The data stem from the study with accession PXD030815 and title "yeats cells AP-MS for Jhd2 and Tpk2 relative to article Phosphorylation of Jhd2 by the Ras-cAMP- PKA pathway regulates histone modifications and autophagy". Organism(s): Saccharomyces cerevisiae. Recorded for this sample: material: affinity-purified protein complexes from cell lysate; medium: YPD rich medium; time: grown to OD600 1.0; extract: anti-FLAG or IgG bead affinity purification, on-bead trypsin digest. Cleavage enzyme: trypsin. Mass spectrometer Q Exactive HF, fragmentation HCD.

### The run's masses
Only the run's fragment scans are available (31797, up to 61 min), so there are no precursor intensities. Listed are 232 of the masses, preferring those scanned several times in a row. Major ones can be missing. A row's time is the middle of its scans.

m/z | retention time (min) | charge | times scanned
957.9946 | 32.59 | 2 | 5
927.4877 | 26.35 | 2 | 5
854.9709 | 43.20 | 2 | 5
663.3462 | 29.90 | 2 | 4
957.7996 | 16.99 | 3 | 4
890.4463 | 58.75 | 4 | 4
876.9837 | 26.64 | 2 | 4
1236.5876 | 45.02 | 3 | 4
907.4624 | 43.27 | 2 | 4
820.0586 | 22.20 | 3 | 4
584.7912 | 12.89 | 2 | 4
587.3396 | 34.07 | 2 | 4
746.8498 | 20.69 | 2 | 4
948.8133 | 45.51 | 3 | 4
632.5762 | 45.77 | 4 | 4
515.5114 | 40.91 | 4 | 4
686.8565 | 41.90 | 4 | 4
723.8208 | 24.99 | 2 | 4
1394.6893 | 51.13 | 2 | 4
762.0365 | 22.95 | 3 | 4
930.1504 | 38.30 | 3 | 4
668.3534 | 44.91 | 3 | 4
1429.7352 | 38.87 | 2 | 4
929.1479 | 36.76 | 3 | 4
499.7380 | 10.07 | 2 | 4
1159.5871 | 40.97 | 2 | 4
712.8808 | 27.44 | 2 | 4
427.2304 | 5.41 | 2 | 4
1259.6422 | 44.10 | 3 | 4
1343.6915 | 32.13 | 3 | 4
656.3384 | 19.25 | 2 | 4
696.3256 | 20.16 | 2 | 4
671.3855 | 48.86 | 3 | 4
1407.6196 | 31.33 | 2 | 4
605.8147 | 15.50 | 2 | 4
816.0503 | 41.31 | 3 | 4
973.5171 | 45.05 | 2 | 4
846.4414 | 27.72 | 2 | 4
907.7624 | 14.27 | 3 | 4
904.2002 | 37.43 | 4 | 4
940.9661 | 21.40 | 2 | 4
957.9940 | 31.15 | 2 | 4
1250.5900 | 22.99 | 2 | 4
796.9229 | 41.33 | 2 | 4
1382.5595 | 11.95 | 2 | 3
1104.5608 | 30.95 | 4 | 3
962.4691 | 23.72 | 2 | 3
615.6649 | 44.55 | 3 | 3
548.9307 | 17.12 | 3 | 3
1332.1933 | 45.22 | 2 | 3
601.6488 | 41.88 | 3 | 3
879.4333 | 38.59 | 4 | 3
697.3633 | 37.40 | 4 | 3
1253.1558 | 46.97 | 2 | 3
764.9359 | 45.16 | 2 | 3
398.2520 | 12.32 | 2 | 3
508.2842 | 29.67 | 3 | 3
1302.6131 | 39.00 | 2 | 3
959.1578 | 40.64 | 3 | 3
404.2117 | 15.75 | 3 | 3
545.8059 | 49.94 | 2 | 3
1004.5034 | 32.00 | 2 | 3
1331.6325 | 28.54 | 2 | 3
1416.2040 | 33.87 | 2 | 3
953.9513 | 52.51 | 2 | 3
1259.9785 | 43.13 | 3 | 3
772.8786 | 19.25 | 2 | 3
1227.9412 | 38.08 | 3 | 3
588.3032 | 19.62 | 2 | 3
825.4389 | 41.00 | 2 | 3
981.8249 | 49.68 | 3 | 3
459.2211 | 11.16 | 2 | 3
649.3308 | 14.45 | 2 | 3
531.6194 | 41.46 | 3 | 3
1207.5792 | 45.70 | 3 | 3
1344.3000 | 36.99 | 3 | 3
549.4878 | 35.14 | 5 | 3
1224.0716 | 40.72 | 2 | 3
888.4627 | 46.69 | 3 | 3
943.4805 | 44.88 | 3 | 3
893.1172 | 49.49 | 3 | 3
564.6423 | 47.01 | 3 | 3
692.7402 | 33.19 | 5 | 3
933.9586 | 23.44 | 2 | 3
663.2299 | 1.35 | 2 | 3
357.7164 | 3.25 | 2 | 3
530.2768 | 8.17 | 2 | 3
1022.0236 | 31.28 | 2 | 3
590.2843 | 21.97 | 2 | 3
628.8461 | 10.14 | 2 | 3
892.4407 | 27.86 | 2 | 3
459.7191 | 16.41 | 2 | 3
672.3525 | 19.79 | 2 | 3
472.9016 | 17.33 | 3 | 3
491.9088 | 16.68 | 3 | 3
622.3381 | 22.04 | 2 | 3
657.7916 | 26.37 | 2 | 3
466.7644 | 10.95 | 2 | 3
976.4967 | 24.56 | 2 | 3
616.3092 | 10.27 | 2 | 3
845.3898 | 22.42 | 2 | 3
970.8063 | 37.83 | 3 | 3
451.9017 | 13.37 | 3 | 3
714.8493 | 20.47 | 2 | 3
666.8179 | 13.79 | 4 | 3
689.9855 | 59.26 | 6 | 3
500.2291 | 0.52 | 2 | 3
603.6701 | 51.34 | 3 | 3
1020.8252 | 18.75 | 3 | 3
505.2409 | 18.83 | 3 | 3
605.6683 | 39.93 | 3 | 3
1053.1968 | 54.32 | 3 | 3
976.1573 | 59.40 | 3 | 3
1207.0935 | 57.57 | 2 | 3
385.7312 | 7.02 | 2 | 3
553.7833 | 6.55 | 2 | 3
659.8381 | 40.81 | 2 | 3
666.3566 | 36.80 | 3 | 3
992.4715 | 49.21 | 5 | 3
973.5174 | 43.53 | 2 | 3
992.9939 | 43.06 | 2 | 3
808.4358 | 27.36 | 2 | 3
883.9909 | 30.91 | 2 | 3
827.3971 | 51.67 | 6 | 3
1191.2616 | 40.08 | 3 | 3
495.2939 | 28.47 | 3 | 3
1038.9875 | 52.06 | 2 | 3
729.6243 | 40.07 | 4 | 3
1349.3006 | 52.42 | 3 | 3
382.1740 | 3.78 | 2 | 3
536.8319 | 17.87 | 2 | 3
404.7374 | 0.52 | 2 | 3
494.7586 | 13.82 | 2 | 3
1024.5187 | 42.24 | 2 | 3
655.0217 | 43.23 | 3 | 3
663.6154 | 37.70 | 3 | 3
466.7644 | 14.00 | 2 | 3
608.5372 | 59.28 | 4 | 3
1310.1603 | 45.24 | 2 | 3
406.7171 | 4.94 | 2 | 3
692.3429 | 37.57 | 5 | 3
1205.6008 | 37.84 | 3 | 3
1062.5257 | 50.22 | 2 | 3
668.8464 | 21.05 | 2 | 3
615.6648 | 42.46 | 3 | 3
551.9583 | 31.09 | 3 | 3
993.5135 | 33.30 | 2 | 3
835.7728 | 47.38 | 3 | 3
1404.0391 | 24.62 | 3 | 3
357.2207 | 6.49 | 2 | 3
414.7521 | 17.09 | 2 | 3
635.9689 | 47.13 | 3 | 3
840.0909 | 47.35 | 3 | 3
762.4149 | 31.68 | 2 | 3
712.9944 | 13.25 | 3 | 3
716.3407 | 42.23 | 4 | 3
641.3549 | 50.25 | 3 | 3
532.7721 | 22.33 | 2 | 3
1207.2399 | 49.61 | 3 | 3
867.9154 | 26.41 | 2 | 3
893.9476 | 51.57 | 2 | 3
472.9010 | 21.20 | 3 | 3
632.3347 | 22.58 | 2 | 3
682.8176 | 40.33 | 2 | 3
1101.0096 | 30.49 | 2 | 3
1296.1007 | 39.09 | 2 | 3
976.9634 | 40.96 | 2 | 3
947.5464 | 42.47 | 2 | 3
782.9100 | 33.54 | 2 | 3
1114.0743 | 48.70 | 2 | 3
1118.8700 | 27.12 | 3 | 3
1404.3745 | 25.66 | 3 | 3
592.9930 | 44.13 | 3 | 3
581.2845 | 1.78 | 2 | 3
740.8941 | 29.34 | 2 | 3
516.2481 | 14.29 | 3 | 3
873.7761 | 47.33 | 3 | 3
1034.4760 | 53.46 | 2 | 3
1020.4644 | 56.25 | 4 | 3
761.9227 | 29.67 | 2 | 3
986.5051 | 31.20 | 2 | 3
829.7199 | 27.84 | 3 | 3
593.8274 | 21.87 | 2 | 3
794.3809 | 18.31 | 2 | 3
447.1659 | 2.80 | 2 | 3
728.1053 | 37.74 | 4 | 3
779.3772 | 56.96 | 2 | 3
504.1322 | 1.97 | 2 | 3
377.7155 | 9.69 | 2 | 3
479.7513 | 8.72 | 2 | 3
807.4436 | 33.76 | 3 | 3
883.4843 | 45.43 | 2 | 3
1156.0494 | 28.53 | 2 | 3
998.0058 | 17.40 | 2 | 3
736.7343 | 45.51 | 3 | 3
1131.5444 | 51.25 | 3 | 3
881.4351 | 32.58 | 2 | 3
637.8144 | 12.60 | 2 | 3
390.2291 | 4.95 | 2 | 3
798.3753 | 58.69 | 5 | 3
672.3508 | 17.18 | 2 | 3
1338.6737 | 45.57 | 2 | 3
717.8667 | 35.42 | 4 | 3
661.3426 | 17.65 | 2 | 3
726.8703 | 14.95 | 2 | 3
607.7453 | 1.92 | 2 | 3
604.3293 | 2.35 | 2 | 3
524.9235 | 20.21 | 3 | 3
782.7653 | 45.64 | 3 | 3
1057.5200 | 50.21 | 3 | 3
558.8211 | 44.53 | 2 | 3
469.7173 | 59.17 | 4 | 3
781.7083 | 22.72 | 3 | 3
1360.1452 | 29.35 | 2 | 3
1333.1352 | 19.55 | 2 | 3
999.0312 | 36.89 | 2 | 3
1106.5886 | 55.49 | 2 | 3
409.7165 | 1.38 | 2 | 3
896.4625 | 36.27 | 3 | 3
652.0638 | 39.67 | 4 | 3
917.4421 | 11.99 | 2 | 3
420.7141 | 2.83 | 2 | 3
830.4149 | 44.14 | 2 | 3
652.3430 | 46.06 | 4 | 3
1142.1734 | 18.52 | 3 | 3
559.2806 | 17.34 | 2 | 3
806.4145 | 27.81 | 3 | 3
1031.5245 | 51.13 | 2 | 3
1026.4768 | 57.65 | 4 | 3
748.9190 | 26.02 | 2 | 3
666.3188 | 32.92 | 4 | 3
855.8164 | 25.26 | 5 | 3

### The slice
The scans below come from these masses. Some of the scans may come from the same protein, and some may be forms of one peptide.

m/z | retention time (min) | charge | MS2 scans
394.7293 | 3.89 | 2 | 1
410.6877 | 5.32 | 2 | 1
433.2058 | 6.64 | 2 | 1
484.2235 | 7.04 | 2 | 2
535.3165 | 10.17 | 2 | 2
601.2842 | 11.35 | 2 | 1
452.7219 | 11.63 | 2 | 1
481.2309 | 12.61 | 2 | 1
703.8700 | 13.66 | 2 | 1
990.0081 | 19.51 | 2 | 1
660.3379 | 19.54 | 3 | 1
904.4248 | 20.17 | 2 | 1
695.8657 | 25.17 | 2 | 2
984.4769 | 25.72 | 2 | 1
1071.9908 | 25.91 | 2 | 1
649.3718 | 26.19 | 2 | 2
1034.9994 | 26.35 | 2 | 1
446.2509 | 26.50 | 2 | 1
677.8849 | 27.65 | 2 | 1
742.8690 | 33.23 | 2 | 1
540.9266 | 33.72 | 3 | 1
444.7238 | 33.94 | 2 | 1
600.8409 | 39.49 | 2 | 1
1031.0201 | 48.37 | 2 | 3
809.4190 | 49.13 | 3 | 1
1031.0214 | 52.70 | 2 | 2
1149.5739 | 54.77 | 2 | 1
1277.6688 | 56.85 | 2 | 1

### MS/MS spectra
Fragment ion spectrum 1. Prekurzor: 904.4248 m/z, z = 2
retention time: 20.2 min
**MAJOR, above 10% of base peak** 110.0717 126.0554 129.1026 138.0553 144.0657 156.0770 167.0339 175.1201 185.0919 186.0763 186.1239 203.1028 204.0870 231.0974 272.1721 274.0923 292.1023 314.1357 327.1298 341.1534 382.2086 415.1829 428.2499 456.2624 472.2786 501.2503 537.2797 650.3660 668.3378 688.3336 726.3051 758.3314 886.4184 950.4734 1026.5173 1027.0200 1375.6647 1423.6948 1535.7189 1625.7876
Annotation:
y1: 156.0770
y3: 341.1534
y5: 537.2797
y6: 650.3660
y9: 950.4734
y13: 1375.6647
y13++: 688.3336
b2: 231.0974
b3-H2O: 314.1357
b4-H2O: 415.1829
a2: 203.1028
internal-PDN: 327.1298
internal-PVNA: 382.2086
immonium H: 110.0717
Match: TETTPDNVGQDIPVNAH
Est. probability: 90%
Not ruled out: none found

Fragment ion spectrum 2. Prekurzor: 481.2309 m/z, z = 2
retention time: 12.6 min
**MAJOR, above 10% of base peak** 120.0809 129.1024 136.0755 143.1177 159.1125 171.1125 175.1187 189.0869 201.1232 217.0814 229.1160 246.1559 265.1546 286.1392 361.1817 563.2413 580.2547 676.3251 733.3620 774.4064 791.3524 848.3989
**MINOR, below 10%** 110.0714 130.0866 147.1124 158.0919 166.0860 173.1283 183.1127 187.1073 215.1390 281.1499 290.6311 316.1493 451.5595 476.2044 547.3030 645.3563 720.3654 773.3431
Annotation:
y1: 175.1187
y2: 246.1559
y3: 361.1817
y4: 476.2044
y5: 563.2413
y6: 676.3251
y7: 791.3524
b2: 171.1125
b3: 286.1392
y1-NH3: 158.0919
y7-H2O: 773.3431
a2: 143.1177
internal-IS-CO: 173.1283
internal-IS-H2O: 183.1127
internal-IS: 201.1232
internal-LD: 229.1160
internal-DIS: 316.1493
Match: GLDISDDAR
Est. probability: 99%
Not ruled out: none found

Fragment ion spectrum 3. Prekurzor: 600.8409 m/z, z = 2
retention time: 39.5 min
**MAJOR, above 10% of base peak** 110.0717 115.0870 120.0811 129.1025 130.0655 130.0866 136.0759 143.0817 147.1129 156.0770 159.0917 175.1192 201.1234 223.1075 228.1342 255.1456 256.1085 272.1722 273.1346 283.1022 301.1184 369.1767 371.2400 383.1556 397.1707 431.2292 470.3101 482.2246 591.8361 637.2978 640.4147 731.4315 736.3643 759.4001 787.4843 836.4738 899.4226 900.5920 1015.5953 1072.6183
Annotation:
y1: 175.1192
y2: 272.1722
y3: 371.2400
y4: 470.3101
y6: 640.4147
y7: 787.4843
y9: 1015.5953
y10: 1072.6183
b3: 301.1184
y2-NH3: 255.1456
b3-H2O: 283.1022
b4-NH3: 397.1707
parent-H2O++: 591.8361
immonium F: 120.0811
Match: QGDIFGIVVPR
Est. probability: 99%
Not ruled out: none found

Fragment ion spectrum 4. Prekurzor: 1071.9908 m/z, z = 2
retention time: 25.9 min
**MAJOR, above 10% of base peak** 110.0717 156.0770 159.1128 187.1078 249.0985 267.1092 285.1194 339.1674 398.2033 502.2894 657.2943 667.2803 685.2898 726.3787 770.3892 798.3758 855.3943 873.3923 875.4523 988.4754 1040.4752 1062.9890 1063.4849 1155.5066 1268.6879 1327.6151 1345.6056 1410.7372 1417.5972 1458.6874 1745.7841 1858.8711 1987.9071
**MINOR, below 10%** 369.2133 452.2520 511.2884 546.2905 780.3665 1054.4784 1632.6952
Annotation:
y1: 156.0770
y2: 285.1194
y3: 398.2033
y4: 511.2884
y6: 726.3787
y8: 988.4754
y12: 1345.6056
y13: 1458.6874
b7: 685.2898
b8: 798.3758
b9: 855.3943
b11: 1040.4752
b12: 1155.5066
b14: 1417.5972
b16: 1632.6952
b17: 1745.7841
b17++: 873.3923
b18: 1858.8711
b19: 1987.9071
y2-H2O: 267.1092
b7-H2O: 667.2803
b8-H2O: 780.3665
a7: 657.2943
parent-H2O++: 1062.9890
parent-NH3++: 1063.4849
immonium H: 110.0717
Match: STSGNTHLGGQDFDTNLLEH
Est. probability: 99%
Not ruled out: none found

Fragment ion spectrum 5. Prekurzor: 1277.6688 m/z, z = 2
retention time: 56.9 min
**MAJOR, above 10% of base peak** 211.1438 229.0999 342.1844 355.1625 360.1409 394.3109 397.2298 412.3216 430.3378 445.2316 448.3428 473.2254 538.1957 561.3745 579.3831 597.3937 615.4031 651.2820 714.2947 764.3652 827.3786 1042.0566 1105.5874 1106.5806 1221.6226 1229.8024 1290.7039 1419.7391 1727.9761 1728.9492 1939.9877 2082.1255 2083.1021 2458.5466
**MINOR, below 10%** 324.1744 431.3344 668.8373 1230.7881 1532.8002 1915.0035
Annotation:
y10: 1105.5874
y20: 2082.1255
b2: 211.1438
b3: 342.1844
b4: 473.2254
b8: 827.3786
b3-H2O: 324.1744
a4: 445.2316
Match: IPMMPAGEPVLEAIFEVDANGILK
Est. probability: 90%
Not ruled out: none found

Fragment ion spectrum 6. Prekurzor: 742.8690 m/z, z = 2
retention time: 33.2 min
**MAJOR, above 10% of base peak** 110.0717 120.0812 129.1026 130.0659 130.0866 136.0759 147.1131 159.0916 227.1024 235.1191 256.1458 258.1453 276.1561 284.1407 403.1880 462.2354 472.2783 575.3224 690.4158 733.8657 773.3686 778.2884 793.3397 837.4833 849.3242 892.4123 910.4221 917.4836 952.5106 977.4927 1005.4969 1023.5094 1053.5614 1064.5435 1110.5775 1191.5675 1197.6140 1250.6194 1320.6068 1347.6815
Annotation:
y1: 147.1131
y2: 276.1561
y3: 462.2354
y4: 575.3224
y7: 917.4836
y8: 1064.5435
y9: 1250.6194
y10: 1347.6815
b2: 235.1191
b7: 910.4221
b8: 1023.5094
y1-H2O: 129.1026
y1-NH3: 130.0866
y2-H2O: 258.1453
b3-H2O: 403.1880
b6-H2O: 793.3397
b7-H2O: 892.4123
b8-H2O: 1005.4969
b9-H2O: 1191.5675
b10-H2O: 1320.6068
parent-H2O++: 733.8657
internal-PW-CO: 256.1458
internal-PW: 284.1407
internal-PWFNEV: 773.3686
immonium H: 110.0717
immonium F: 120.0812
immonium W: 159.0916
Match: HPWFNEVIWEK
Est. probability: 99%
Not ruled out: none found

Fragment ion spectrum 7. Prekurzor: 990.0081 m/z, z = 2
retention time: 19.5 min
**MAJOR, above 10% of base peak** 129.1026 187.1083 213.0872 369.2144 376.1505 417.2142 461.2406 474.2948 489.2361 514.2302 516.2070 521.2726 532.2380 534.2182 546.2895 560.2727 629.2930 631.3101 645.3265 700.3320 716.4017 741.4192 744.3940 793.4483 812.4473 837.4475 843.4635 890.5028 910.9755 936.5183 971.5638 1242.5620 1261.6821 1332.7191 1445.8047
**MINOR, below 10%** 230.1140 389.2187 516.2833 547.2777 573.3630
Annotation:
y4: 521.2726
y7: 837.4475
y8: 936.5183
y11: 1261.6821
y12: 1332.7191
y13: 1445.8047
y16++: 910.9755
b5: 534.2182
y1-H2O: 129.1026
b5-H2O: 516.2070
b6-H2O: 629.2930
b7-H2O: 700.3320
internal-PDY: 376.1505
internal-KPY: 389.2187
internal-PDYI: 489.2361
internal-PDYIA: 560.2727
Match: GTPDYIAPEVVSTKPYNK
Est. probability: 90%
Not ruled out: none found

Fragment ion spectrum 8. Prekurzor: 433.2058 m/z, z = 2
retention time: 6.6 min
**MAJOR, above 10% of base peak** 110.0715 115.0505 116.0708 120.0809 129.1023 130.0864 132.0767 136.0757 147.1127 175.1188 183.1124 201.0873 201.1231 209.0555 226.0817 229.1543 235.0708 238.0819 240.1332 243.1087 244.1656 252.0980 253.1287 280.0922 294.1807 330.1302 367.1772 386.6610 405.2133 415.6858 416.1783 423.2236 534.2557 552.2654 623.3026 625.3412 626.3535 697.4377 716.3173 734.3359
Annotation:
y1: 147.1127
y2: 294.1807
y3: 423.2236
y4: 552.2654
y5: 623.3026
b2: 243.1087
y1-H2O: 129.1023
y1-NH3: 130.0864
y3-H2O: 405.2133
y4-H2O: 534.2557
y6-NH3: 734.3359
y6-H2O++: 367.1772
b2-NH3: 226.0817
internal-AE: 201.0873
internal-AEE: 330.1302
immonium F: 120.0809
Match: NQAEEFK
Est. probability: 99%
Not ruled out: none found

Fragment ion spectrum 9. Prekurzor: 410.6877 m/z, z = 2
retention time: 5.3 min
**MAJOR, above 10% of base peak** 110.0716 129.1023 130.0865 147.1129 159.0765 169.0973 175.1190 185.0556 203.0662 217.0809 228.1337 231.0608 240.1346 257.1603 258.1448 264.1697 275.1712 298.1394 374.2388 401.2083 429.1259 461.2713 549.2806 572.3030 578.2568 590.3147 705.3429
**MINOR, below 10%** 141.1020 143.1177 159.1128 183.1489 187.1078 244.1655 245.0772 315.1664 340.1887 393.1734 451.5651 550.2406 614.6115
Annotation:
y1: 147.1129
y2: 275.1712
y3: 374.2388
y4: 461.2713
y5: 590.3147
y6: 705.3429
b2: 231.0608
y1-H2O: 129.1023
y1-NH3: 130.0865
y2-H2O: 257.1603
y2-NH3: 258.1448
y5-H2O: 572.3030
b4-H2O: 429.1259
a2: 203.0662
internal-SV-CO: 159.1128
internal-SV-H2O: 169.0973
internal-SV: 187.1078
internal-ES: 217.0809
internal-VQ: 228.1337
internal-DE: 245.0772
internal-SVQ: 315.1664
Match: DDESVQK
Est. probability: 99%
Not ruled out: none found

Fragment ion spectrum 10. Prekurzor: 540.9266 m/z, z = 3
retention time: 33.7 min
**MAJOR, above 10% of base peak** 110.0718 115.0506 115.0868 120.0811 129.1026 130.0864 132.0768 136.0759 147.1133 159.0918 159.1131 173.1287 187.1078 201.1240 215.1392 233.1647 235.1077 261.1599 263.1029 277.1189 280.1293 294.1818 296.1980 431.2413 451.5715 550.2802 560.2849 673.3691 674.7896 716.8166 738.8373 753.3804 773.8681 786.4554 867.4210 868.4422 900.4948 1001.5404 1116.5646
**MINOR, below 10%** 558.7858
Annotation:
y1: 147.1133
y2: 294.1818
y3: 431.2413
y4: 560.2849
y5: 673.3691
y6: 786.4554
y7: 900.4948
y8: 1001.5404
y9: 1116.5646
y9++: 558.7858
b2: 115.0506
y1-H2O: 129.1026
y1-NH3: 130.0864
y9-NH3++: 550.2802
y13-NH3++: 773.8681
internal-DF-CO: 235.1077
internal-DF: 263.1029
immonium H: 110.0718
immonium F: 120.0811
Match: GGQDFDTNLLEHFK
Est. probability: 99%
Not ruled out: none found

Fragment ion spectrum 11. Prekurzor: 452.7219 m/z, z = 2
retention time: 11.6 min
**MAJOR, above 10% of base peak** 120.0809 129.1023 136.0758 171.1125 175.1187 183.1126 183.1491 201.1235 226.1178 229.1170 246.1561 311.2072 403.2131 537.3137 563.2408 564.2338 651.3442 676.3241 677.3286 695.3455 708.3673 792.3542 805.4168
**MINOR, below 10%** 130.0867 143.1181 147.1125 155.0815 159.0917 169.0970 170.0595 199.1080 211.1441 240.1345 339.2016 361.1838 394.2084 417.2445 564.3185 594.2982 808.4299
Relative to scan 2, the neutral mass is about 57.02 Da lighter. Shared peaks include scan 2's y1, y2, y3, y5 and y6. Moved by the same mass: scan 2's b3 to 229.1170 (b2 here).
Annotation:
y1: 175.1187
y2: 246.1561
y3: 361.1838
y5: 563.2408
y6: 676.3241
b2: 229.1170
a2: 201.1235
Match: LDISDDAR
Est. probability: 99%
Not ruled out: none found

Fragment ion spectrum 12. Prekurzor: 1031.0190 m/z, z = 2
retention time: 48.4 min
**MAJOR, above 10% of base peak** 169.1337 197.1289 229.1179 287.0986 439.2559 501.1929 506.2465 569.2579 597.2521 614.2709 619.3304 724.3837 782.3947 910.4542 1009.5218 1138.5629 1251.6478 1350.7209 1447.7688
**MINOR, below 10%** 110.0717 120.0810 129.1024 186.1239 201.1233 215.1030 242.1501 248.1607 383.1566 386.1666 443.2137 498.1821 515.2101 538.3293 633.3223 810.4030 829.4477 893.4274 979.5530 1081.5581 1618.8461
Annotation:
y2: 248.1607
y4: 506.2465
y5: 619.3304
y6: 782.3947
y7: 910.4542
y8: 1009.5218
y9: 1138.5629
y10: 1251.6478
y11: 1350.7209
y12: 1447.7688
y12++: 724.3837
y14: 1618.8461
b2: 229.1179
b4: 443.2137
b8: 810.4030
y1-H2O: 129.1024
y7-NH3: 893.4274
b6-NH3: 597.2521
a2: 201.1233
internal-PV-CO: 169.1337
internal-PV: 197.1289
internal-DV: 215.1030
internal-DGN: 287.0986
internal-VDGN: 386.1666
internal-PVIE: 439.2559
Match: IDVDGNPVIEVQYLEETK
Est. probability: 99%
Not ruled out: none found

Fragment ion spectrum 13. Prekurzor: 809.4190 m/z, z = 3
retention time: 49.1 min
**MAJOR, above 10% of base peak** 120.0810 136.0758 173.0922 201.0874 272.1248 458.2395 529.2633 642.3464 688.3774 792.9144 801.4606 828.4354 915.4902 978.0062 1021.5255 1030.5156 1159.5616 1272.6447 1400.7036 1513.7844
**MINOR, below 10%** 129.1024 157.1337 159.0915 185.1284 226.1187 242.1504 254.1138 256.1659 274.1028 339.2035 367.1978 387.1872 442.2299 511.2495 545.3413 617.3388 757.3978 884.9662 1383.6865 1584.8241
Annotation:
y4: 545.3413
y8: 915.4902
y9: 1030.5156
y10: 1159.5616
y11: 1272.6447
y12: 1400.7036
y13: 1513.7844
y13++: 757.3978
y14: 1584.8241
y14++: 792.9144
y15++: 828.4354
y18++: 978.0062
y19++: 1021.5255
b2: 201.0874
b3: 272.1248
y1-H2O: 129.1024
y12-NH3: 1383.6865
b3-H2O: 254.1138
b4-H2O: 367.1978
a2: 173.0922
internal-AL-CO: 157.1337
internal-AL: 185.1284
internal-LQ: 242.1504
internal-AAL: 256.1659
internal-SDA: 274.1028
internal-ALSD: 387.1872
Match: EAALSDALAALQIEDPSADELRK
Est. probability: 99%
Not ruled out: none found

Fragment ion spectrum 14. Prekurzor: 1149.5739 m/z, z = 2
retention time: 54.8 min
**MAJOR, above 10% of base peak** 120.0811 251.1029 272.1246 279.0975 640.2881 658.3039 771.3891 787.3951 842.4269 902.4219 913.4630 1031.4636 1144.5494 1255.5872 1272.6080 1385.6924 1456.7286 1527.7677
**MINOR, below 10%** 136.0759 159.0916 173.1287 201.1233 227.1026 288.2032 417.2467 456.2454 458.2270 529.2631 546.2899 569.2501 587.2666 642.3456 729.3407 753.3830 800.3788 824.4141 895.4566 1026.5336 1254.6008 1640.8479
Against scan 13, the neutral mass is about 128.10 Da lighter. Shared peaks include that scan's b3. Moved by the same mass: that scan's y4 to 417.2467 (y3 here), y8 to 787.3951 (y7 here), y9 to 902.4219 (y8 here), y10 to 1031.4636 (y9 here), y11 to 1144.5494 (y10 here).
Annotation:
y2: 288.2032
y3: 417.2467
y7: 787.3951
y8: 902.4219
y9: 1031.4636
y10: 1144.5494
y11: 1272.6080
y12: 1385.6924
y13: 1456.7286
y14: 1527.7677
y15: 1640.8479
b3: 272.1246
b6: 587.2666
b7: 658.3039
b8: 771.3891
b9: 842.4269
b10: 913.4630
y11-H2O: 1254.6008
y11-NH3: 1255.5872
b7-H2O: 640.2881
b8-H2O: 753.3830
b9-H2O: 824.4141
b10-H2O: 895.4566
internal-LS-CO: 173.1287
internal-LS: 201.1233
Match: EAALSDALAALQIEDPSADELR
Est. probability: 99%
Not ruled out: none found

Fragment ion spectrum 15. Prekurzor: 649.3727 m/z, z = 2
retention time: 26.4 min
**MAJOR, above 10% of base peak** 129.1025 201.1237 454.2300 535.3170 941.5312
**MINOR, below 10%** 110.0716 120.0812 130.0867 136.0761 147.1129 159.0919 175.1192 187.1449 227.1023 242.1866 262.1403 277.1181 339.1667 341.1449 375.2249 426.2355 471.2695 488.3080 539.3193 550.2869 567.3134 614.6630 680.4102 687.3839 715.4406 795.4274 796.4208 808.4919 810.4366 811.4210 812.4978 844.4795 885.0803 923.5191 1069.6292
Annotation:
y1: 147.1129
y2: 262.1403
y3: 375.2249
y4: 488.3080
y6: 715.4406
y7: 844.4795
y8: 941.5312
y8++: 471.2695
y9: 1069.6292
y9++: 535.3170
b7: 810.4366
b8: 923.5191
y1-H2O: 129.1025
y1-NH3: 130.0867
b10-H2O++: 567.3134
a2: 201.1237
internal-PE: 227.1023
internal-LK: 242.1866
internal-PEN: 341.1449
internal-PENI: 454.2300
Match: DLKPENILLDK
Est. probability: 90%
Not ruled out: none found

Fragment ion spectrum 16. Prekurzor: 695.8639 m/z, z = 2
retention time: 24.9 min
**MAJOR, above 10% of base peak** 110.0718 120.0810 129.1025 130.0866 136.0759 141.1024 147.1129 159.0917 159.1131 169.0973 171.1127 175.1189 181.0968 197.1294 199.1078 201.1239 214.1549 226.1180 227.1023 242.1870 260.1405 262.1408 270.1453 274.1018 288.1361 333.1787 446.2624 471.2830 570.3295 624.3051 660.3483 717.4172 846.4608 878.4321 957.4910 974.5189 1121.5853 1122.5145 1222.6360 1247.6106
Annotation:
y1: 147.1129
y2: 262.1408
y3: 333.1787
y4: 446.2624
y7: 717.4172
y8: 846.4608
y9: 974.5189
y10: 1121.5853
y11: 1222.6360
y12++: 660.3483
b2: 169.0973
b3: 270.1453
y1-H2O: 129.1025
y1-NH3: 130.0866
y9-NH3: 957.4910
a2: 141.1024
internal-PT-CO: 171.1127
internal-PT-H2O: 181.0968
internal-PT: 199.1078
immonium F: 120.0810
Match: APTFQESALIADK
Est. probability: 99%
Not ruled out: none found

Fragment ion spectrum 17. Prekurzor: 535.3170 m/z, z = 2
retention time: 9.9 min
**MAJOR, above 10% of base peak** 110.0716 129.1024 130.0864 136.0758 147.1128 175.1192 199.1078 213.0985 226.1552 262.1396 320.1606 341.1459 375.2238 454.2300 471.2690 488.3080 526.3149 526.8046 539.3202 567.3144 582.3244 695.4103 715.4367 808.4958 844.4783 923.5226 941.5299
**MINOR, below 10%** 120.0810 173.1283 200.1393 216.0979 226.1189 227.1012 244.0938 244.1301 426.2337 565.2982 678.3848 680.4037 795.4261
Against scan 15, the neutral mass is about 228.11 Da lighter. The peaks in common include that scan's y1, y2, y3, y4, y6, y7, y8 and y8++. Moved by the same mass: that scan's b7 to 582.3244 (b5 here), b8 to 695.4103 (b6 here).
Annotation:
y1: 147.1128
y2: 262.1396
y3: 375.2238
y4: 488.3080
y6: 715.4367
y7: 844.4783
y8: 941.5299
y8++: 471.2690
b2: 226.1552
b5: 582.3244
b6: 695.4103
b7: 808.4958
b8: 923.5226
y1-H2O: 129.1024
y1-NH3: 130.0864
y2-H2O: 244.1301
b4-H2O++: 226.1189
b5-NH3: 565.2982
b6-NH3: 678.3848
parent-H2O++: 526.3149
parent-NH3++: 526.8046
internal-PE-CO: 199.1078
internal-EN-CO: 216.0979
internal-PE: 227.1012
internal-EN: 244.0938
internal-PEN: 341.1459
internal-PENI: 454.2300
internal-PENIL: 567.3144
Match: KPENILLDK
Est. probability: 95%
Not ruled out: KPENLLLDK, 5%
These differ only by I and L, which have the same mass.

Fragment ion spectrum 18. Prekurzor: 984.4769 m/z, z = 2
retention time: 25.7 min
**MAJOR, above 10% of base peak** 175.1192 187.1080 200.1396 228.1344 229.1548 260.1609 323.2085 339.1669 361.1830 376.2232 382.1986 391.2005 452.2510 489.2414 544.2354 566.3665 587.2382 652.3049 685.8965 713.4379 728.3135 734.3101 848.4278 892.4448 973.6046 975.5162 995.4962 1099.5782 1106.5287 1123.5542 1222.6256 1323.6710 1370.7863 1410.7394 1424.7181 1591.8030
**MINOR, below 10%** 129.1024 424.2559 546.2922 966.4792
Annotation:
y1: 175.1192
y3: 361.1830
y4: 489.2414
y5: 652.3049
y7: 848.4278
y8: 995.4962
y9: 1123.5542
y10: 1222.6256
y11: 1323.6710
y12: 1424.7181
b2: 187.1080
b5: 544.2354
y9-NH3: 1106.5287
internal-VQ-CO: 200.1396
internal-VQ: 228.1344
internal-VYQ: 391.2005
Match: VSDNQTTVQFPVYQGER
Est. probability: 99%
Not ruled out: none found

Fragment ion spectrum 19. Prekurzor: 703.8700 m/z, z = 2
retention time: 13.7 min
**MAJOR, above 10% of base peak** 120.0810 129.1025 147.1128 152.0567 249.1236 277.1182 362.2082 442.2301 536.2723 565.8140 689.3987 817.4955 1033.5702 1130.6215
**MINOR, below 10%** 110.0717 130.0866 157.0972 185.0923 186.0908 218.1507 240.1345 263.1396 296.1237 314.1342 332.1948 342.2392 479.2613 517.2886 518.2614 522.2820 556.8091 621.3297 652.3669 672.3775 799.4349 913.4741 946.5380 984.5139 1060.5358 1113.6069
Annotation:
y1: 147.1128
y2: 218.1507
y3: 332.1948
y4: 479.2613
y6: 689.3987
y7: 817.4955
y8: 946.5380
y9: 1033.5702
y9++: 517.2886
y10: 1130.6215
y10++: 565.8140
b2: 277.1182
y1-H2O: 129.1025
y1-NH3: 130.0866
y6-NH3: 672.3775
y10-H2O++: 556.8091
y11-H2O++: 621.3297
a2: 249.1236
internal-PS-CO: 157.0972
internal-PS: 185.0923
internal-EPS-H2O: 296.1237
internal-EPS: 314.1342
internal-PSEK: 442.2301
internal-PSEKPI: 652.3669
immonium F: 120.0810
Match: FEPSEKPIFNAK
Est. probability: 99%
Not ruled out: none found

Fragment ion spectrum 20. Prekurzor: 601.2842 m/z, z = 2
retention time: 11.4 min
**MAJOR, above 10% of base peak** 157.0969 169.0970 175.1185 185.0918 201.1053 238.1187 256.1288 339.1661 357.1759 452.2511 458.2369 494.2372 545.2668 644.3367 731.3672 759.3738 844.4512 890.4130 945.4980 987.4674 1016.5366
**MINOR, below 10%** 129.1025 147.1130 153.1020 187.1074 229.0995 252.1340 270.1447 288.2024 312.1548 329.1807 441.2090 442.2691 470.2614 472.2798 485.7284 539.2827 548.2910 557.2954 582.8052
Annotation:
y1: 175.1185
y2: 288.2024
y6: 759.3738
y7: 890.4130
y8: 987.4674
y8++: 494.2372
b3: 312.1548
y8-NH3++: 485.7284
a2: 187.1074
Match: VDPMNNNEIR
Est. probability: 99%
Not ruled out: none found

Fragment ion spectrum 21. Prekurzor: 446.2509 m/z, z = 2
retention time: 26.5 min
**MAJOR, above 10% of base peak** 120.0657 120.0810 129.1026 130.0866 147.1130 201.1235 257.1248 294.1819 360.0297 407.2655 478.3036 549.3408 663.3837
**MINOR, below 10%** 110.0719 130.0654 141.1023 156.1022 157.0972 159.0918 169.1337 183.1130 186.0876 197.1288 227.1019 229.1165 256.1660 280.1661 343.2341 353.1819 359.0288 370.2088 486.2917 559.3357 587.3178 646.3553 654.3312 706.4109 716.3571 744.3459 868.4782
Annotation:
y1: 147.1130
y2: 294.1819
y3: 407.2655
y4: 478.3036
y5: 549.3408
y6: 663.3837
b2: 229.1165
y1-H2O: 129.1026
y1-NH3: 130.0866
y6-NH3: 646.3553
a2: 201.1235
internal-NA: 186.0876
internal-AAL: 256.1660
internal-NAA: 257.1248
internal-LNAA: 370.2088
immonium F: 120.0810
Match: DLNAALFK
Est. probability: 99%
Not ruled out: none found

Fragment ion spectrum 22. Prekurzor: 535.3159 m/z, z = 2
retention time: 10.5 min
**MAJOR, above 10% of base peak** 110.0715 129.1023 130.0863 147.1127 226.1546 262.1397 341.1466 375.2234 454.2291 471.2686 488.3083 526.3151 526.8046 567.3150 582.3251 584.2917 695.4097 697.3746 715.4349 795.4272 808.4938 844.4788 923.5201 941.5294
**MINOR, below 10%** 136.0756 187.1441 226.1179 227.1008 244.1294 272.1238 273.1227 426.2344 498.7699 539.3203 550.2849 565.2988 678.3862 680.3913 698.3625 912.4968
The same precursor as scan 17. Shared peaks include that scan's y1, y2, y3, y4, y6, y7, y8 and y8++.
Annotation:
y1: 147.1127
y2: 262.1397
y3: 375.2234
y4: 488.3083
y6: 715.4349
y7: 844.4788
y8: 941.5294
y8++: 471.2686
b2: 226.1546
b5: 582.3251
b6: 695.4097
b7: 808.4938
b8: 923.5201
y1-H2O: 129.1023
y1-NH3: 130.0863
y2-H2O: 244.1294
b4-H2O++: 226.1179
b5-NH3: 565.2988
b6-NH3: 678.3862
parent-H2O++: 526.3151
parent-NH3++: 526.8046
internal-PE: 227.1008
internal-PEN: 341.1466
internal-PENI: 454.2291
internal-PENIL: 567.3150
Match: KPENILLDK
Est. probability: 95%
Not ruled out: KPENLLLDK, 5%
These differ only by I and L, which have the same mass.

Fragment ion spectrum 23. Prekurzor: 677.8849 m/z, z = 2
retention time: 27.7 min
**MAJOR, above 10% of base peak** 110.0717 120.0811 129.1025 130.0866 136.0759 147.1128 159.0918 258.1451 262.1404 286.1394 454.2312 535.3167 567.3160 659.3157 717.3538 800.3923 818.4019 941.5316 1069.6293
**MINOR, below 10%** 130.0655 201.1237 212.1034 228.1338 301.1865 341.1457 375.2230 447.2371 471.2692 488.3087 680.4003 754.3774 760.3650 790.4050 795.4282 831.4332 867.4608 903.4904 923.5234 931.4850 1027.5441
Compared with scan 15, this peptide measures about 57.02 Da heavier. The peaks in common include scan 15's y1, y2, y3, y4, y8, y8++, y9 and y9++. Moved by the same mass: scan 15's b7 to 867.4608.
Annotation:
y1: 147.1128
y2: 262.1404
y3: 375.2230
y4: 488.3087
y8: 941.5316
y8++: 471.2692
y9: 1069.6293
y9++: 535.3167
b2: 286.1394
b6: 754.3774
b7: 867.4608
y1-H2O: 129.1025
y1-NH3: 130.0866
y8-H2O: 923.5234
a2: 258.1451
internal-NI: 228.1338
internal-PEN: 341.1457
internal-PENI: 454.2312
internal-PENIL: 567.3160
internal-PENILL: 680.4003
Match: (cam)-DLKPENILLDK
Est. probability: 65%
Not ruled out: none found

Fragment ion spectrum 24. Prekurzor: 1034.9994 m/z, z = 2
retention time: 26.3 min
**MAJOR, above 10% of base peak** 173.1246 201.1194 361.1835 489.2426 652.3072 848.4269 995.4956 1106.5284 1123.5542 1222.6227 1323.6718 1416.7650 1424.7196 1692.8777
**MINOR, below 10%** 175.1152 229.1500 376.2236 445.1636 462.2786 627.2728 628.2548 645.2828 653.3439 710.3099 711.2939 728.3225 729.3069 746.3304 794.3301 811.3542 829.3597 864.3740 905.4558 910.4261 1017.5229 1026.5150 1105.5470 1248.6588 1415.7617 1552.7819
Compared with scan 18, the neutral mass is about 101.04 Da heavier. Recurring here: that scan's y4, y5, y7, y8, y9, y10, y11 and y12. Shifted by that mass: scan 18's b5 to 645.2828 (b6 here).
Annotation:
y3: 361.1835
y4: 489.2426
y5: 652.3072
y7: 848.4269
y8: 995.4956
y9: 1123.5542
y10: 1222.6227
y11: 1323.6718
y12: 1424.7196
y13: 1552.7819
b6: 645.2828
b7: 746.3304
y9-H2O: 1105.5470
y9-NH3: 1106.5284
b6-H2O: 627.2728
b6-NH3: 628.2548
b7-H2O: 728.3225
b7-NH3: 729.3069
Match: TVSDNQTTVQFPVYQGER
Est. probability: 99%
Not ruled out: none found

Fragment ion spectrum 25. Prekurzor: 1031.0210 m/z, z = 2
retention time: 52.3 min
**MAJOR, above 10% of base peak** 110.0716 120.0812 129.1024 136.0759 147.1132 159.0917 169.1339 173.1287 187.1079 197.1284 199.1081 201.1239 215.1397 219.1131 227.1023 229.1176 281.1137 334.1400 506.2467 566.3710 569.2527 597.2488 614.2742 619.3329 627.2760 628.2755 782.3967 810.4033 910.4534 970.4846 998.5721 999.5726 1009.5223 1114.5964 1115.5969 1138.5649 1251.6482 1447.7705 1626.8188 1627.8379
Same precursor as scan 12, but 4 min later. Recurring here: scan 12's y4, y5, y6, y7, y8, y9, y10 and y12.
Annotation:
y1: 147.1132
y4: 506.2467
y5: 619.3329
y6: 782.3967
y7: 910.4534
y8: 1009.5223
y9: 1138.5649
y10: 1251.6482
y12: 1447.7705
b2: 229.1176
b6: 614.2742
b8: 810.4033
y1-H2O: 129.1024
b6-NH3: 597.2488
a2: 201.1239
internal-PV-CO: 169.1339
internal-PV: 197.1284
immonium Y: 136.0759
Match: IDVDGNPVIEVQYLEETK
Est. probability: 99%
Not ruled out: none found

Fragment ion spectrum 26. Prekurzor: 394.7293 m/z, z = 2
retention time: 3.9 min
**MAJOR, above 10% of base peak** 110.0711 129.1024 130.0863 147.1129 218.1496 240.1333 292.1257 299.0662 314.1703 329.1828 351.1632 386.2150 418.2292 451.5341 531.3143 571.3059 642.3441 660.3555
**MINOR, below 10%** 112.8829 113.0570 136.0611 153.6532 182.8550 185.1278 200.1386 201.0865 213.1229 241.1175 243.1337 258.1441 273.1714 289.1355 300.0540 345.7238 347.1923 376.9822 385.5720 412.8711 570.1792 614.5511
Annotation:
y1: 147.1129
y2: 218.1496
y3: 347.1923
y4: 418.2292
y5: 531.3143
y6: 660.3555
b2: 258.1441
b5: 571.3059
b6: 642.3441
y1-H2O: 129.1024
y1-NH3: 130.0863
y2-H2O: 200.1386
y3-H2O: 329.1828
b2-H2O: 240.1333
b2-NH3: 241.1175
b4-NH3++: 213.1229
parent-NH3++: 386.2150
internal-IA: 185.1278
internal-AE: 201.0865
internal-EI: 243.1337
internal-EIA: 314.1703
Match: KEIAEAK
Est. probability: 99%
Not ruled out: none found

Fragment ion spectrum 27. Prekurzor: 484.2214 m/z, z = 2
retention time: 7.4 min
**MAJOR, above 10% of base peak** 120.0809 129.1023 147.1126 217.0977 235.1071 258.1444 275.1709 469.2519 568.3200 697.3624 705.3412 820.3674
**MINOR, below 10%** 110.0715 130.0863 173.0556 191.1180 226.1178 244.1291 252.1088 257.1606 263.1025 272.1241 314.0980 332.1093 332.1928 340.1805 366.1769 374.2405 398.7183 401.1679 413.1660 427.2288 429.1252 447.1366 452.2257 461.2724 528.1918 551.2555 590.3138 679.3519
Compared with scan 9, this peptide measures about 147.07 Da heavier. Recurring here: that scan's y1, y2, y3, y4, y5 and y6.
Annotation:
y1: 147.1126
y2: 275.1709
y3: 374.2405
y4: 461.2724
y5: 590.3138
y6: 705.3412
y7: 820.3674
b2: 263.1025
y1-H2O: 129.1023
y1-NH3: 130.0863
y2-H2O: 257.1606
y2-NH3: 258.1444
a2: 235.1071
internal-DES-H2O: 314.0980
internal-DES: 332.1093
internal-DDES: 447.1366
immonium F: 120.0809
Match: FDDESVQK
Est. probability: 99%
Not ruled out: none found

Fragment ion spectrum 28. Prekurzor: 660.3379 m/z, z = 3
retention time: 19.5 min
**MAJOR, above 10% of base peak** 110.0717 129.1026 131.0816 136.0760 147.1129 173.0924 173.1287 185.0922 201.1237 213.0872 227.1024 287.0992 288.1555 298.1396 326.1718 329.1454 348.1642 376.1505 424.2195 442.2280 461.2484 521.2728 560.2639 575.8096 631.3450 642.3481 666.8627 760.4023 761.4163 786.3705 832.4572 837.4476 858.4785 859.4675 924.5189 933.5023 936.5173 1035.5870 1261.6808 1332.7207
Same neutral mass as scan 7, in a different charge state and at about the same time. The peaks in common include that scan's y4, y7, y8, y11 and y12.
Annotation:
y1: 147.1129
y2++: 131.0816
y3: 424.2195
y4: 521.2728
y7: 837.4476
y8: 936.5173
y9: 1035.5870
y11: 1261.6808
y11++: 631.3450
y12: 1332.7207
y12++: 666.8627
y1-H2O: 129.1026
internal-VST: 288.1555
internal-APE: 298.1396
internal-PEV: 326.1718
internal-PDY: 376.1505
immonium Y: 136.0760
Match: GTPDYIAPEVVSTKPYNK
Est. probability: 90%
Not ruled out: none found

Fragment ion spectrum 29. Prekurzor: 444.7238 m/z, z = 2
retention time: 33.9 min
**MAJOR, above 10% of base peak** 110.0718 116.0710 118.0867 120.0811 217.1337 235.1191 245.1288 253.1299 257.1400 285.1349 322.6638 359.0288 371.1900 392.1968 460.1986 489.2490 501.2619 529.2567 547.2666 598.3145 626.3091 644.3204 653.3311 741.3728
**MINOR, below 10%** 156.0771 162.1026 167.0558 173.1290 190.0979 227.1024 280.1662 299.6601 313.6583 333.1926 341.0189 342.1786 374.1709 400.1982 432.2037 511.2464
Annotation:
y1: 116.0710
y2: 253.1299
y3: 400.1982
y4: 547.2666
y5: 644.3204
y5++: 322.6638
y6: 741.3728
y6++: 371.1900
b2: 245.1288
b3: 342.1786
b4: 489.2490
y2-H2O: 235.1191
y4-H2O: 529.2567
a2: 217.1337
internal-FH-CO: 257.1400
internal-FH: 285.1349
internal-PFF: 392.1968
internal-FFH: 432.2037
internal-PPFFH: 626.3091
immonium H: 110.0718
immonium F: 120.0811
Match: FPPFFHP
Est. probability: 99%
Not ruled out: none found

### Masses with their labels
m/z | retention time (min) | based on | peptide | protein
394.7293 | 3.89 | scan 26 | KEIAEAK | SSB2 (or a close relative)
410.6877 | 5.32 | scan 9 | DDESVQK | SSB2 (or a close relative)
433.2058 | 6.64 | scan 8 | NQAEEFK | SSB2 (or a close relative)
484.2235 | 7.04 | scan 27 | FDDESVQK | SSB2 (or a close relative)
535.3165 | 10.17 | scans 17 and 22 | KPENILLDK | TPK3 (or a close relative)
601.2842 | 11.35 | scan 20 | VDPMNNNEIR | TPK3
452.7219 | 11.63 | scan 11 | LDISDDAR | SSB2 (or a close relative)
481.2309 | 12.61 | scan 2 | GLDISDDAR | SSB2 (or a close relative)
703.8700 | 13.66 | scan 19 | FEPSEKPIFNAK | ATP3
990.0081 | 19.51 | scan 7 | GTPDYIAPEVVSTKPYNK | TPK3 (or a close relative)
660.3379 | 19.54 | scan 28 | GTPDYIAPEVVSTKPYNK | TPK3 (or a close relative)
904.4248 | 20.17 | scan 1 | TETTPDNVGQDIPVNAH | TPK3
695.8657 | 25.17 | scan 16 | APTFQESALIADK | ATP3
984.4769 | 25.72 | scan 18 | VSDNQTTVQFPVYQGER | SSB2
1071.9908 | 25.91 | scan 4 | STSGNTHLGGQDFDTNLLEH | SSB2 (or a close relative)
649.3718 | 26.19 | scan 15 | DLKPENILLDK | TPK3 (or a close relative)
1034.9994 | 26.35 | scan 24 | TVSDNQTTVQFPVYQGER | SSB2
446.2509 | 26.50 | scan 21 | DLNAALFK | SSB2 (or a close relative)
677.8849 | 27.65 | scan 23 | (cam)-DLKPENILLDK (uncertain) | TPK3 (or a close relative), if the peptide is right
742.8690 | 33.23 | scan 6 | HPWFNEVIWEK | TPK3
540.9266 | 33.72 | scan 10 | GGQDFDTNLLEHFK | SSB2 (or a close relative)
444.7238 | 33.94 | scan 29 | FPPFFHP | TPK3
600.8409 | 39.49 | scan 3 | QGDIFGIVVPR | SSB2
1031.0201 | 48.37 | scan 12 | IDVDGNPVIEVQYLEETK | SSB2 (or a close relative)
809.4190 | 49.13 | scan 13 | EAALSDALAALQIEDPSADELRK | SSB2 (or a close relative)
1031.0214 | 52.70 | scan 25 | IDVDGNPVIEVQYLEETK | SSB2 (or a close relative)
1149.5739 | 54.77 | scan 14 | EAALSDALAALQIEDPSADELR | SSB2 (or a close relative)
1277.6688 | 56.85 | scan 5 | IPMMPAGEPVLEAIFEVDANGILK | SSB2 (or a close relative)

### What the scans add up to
- Scans 1, 6, 7, 15, 17, 20, 22, 28 and 29: 7 peptides of cAMP-dependent protein kinase type 3 (TPK3, P05986). These scans cover residues 3-12, 20-36, 211-221, 245-262, 302-308 and 339-349 of its 398 residues. 3 of the peptides could also come from a close relative. Scan 23 may belong here too.
- Scans 2, 3, 4, 5, 8, 9, 10, 11, 12, 13, 14, 18, 21, 24, 25, 26 and 27: 16 peptides of Ribosome-associated molecular chaperone SSB2 (SSB2, P40150). These scans cover residues 80-87, 97-114, 130-136, 224-245, 253-261, 307-314, 410-420, 434-451, 468-491, 524-530 and 575-597 of its 613 residues. 13 of the peptides could also come from a close relative.
- Scans 16 and 19: 2 peptides of ATP synthase subunit gamma, mitochondrial (ATP3, P38077). These scans cover residues 170-182 and 208-219 of its 311 residues.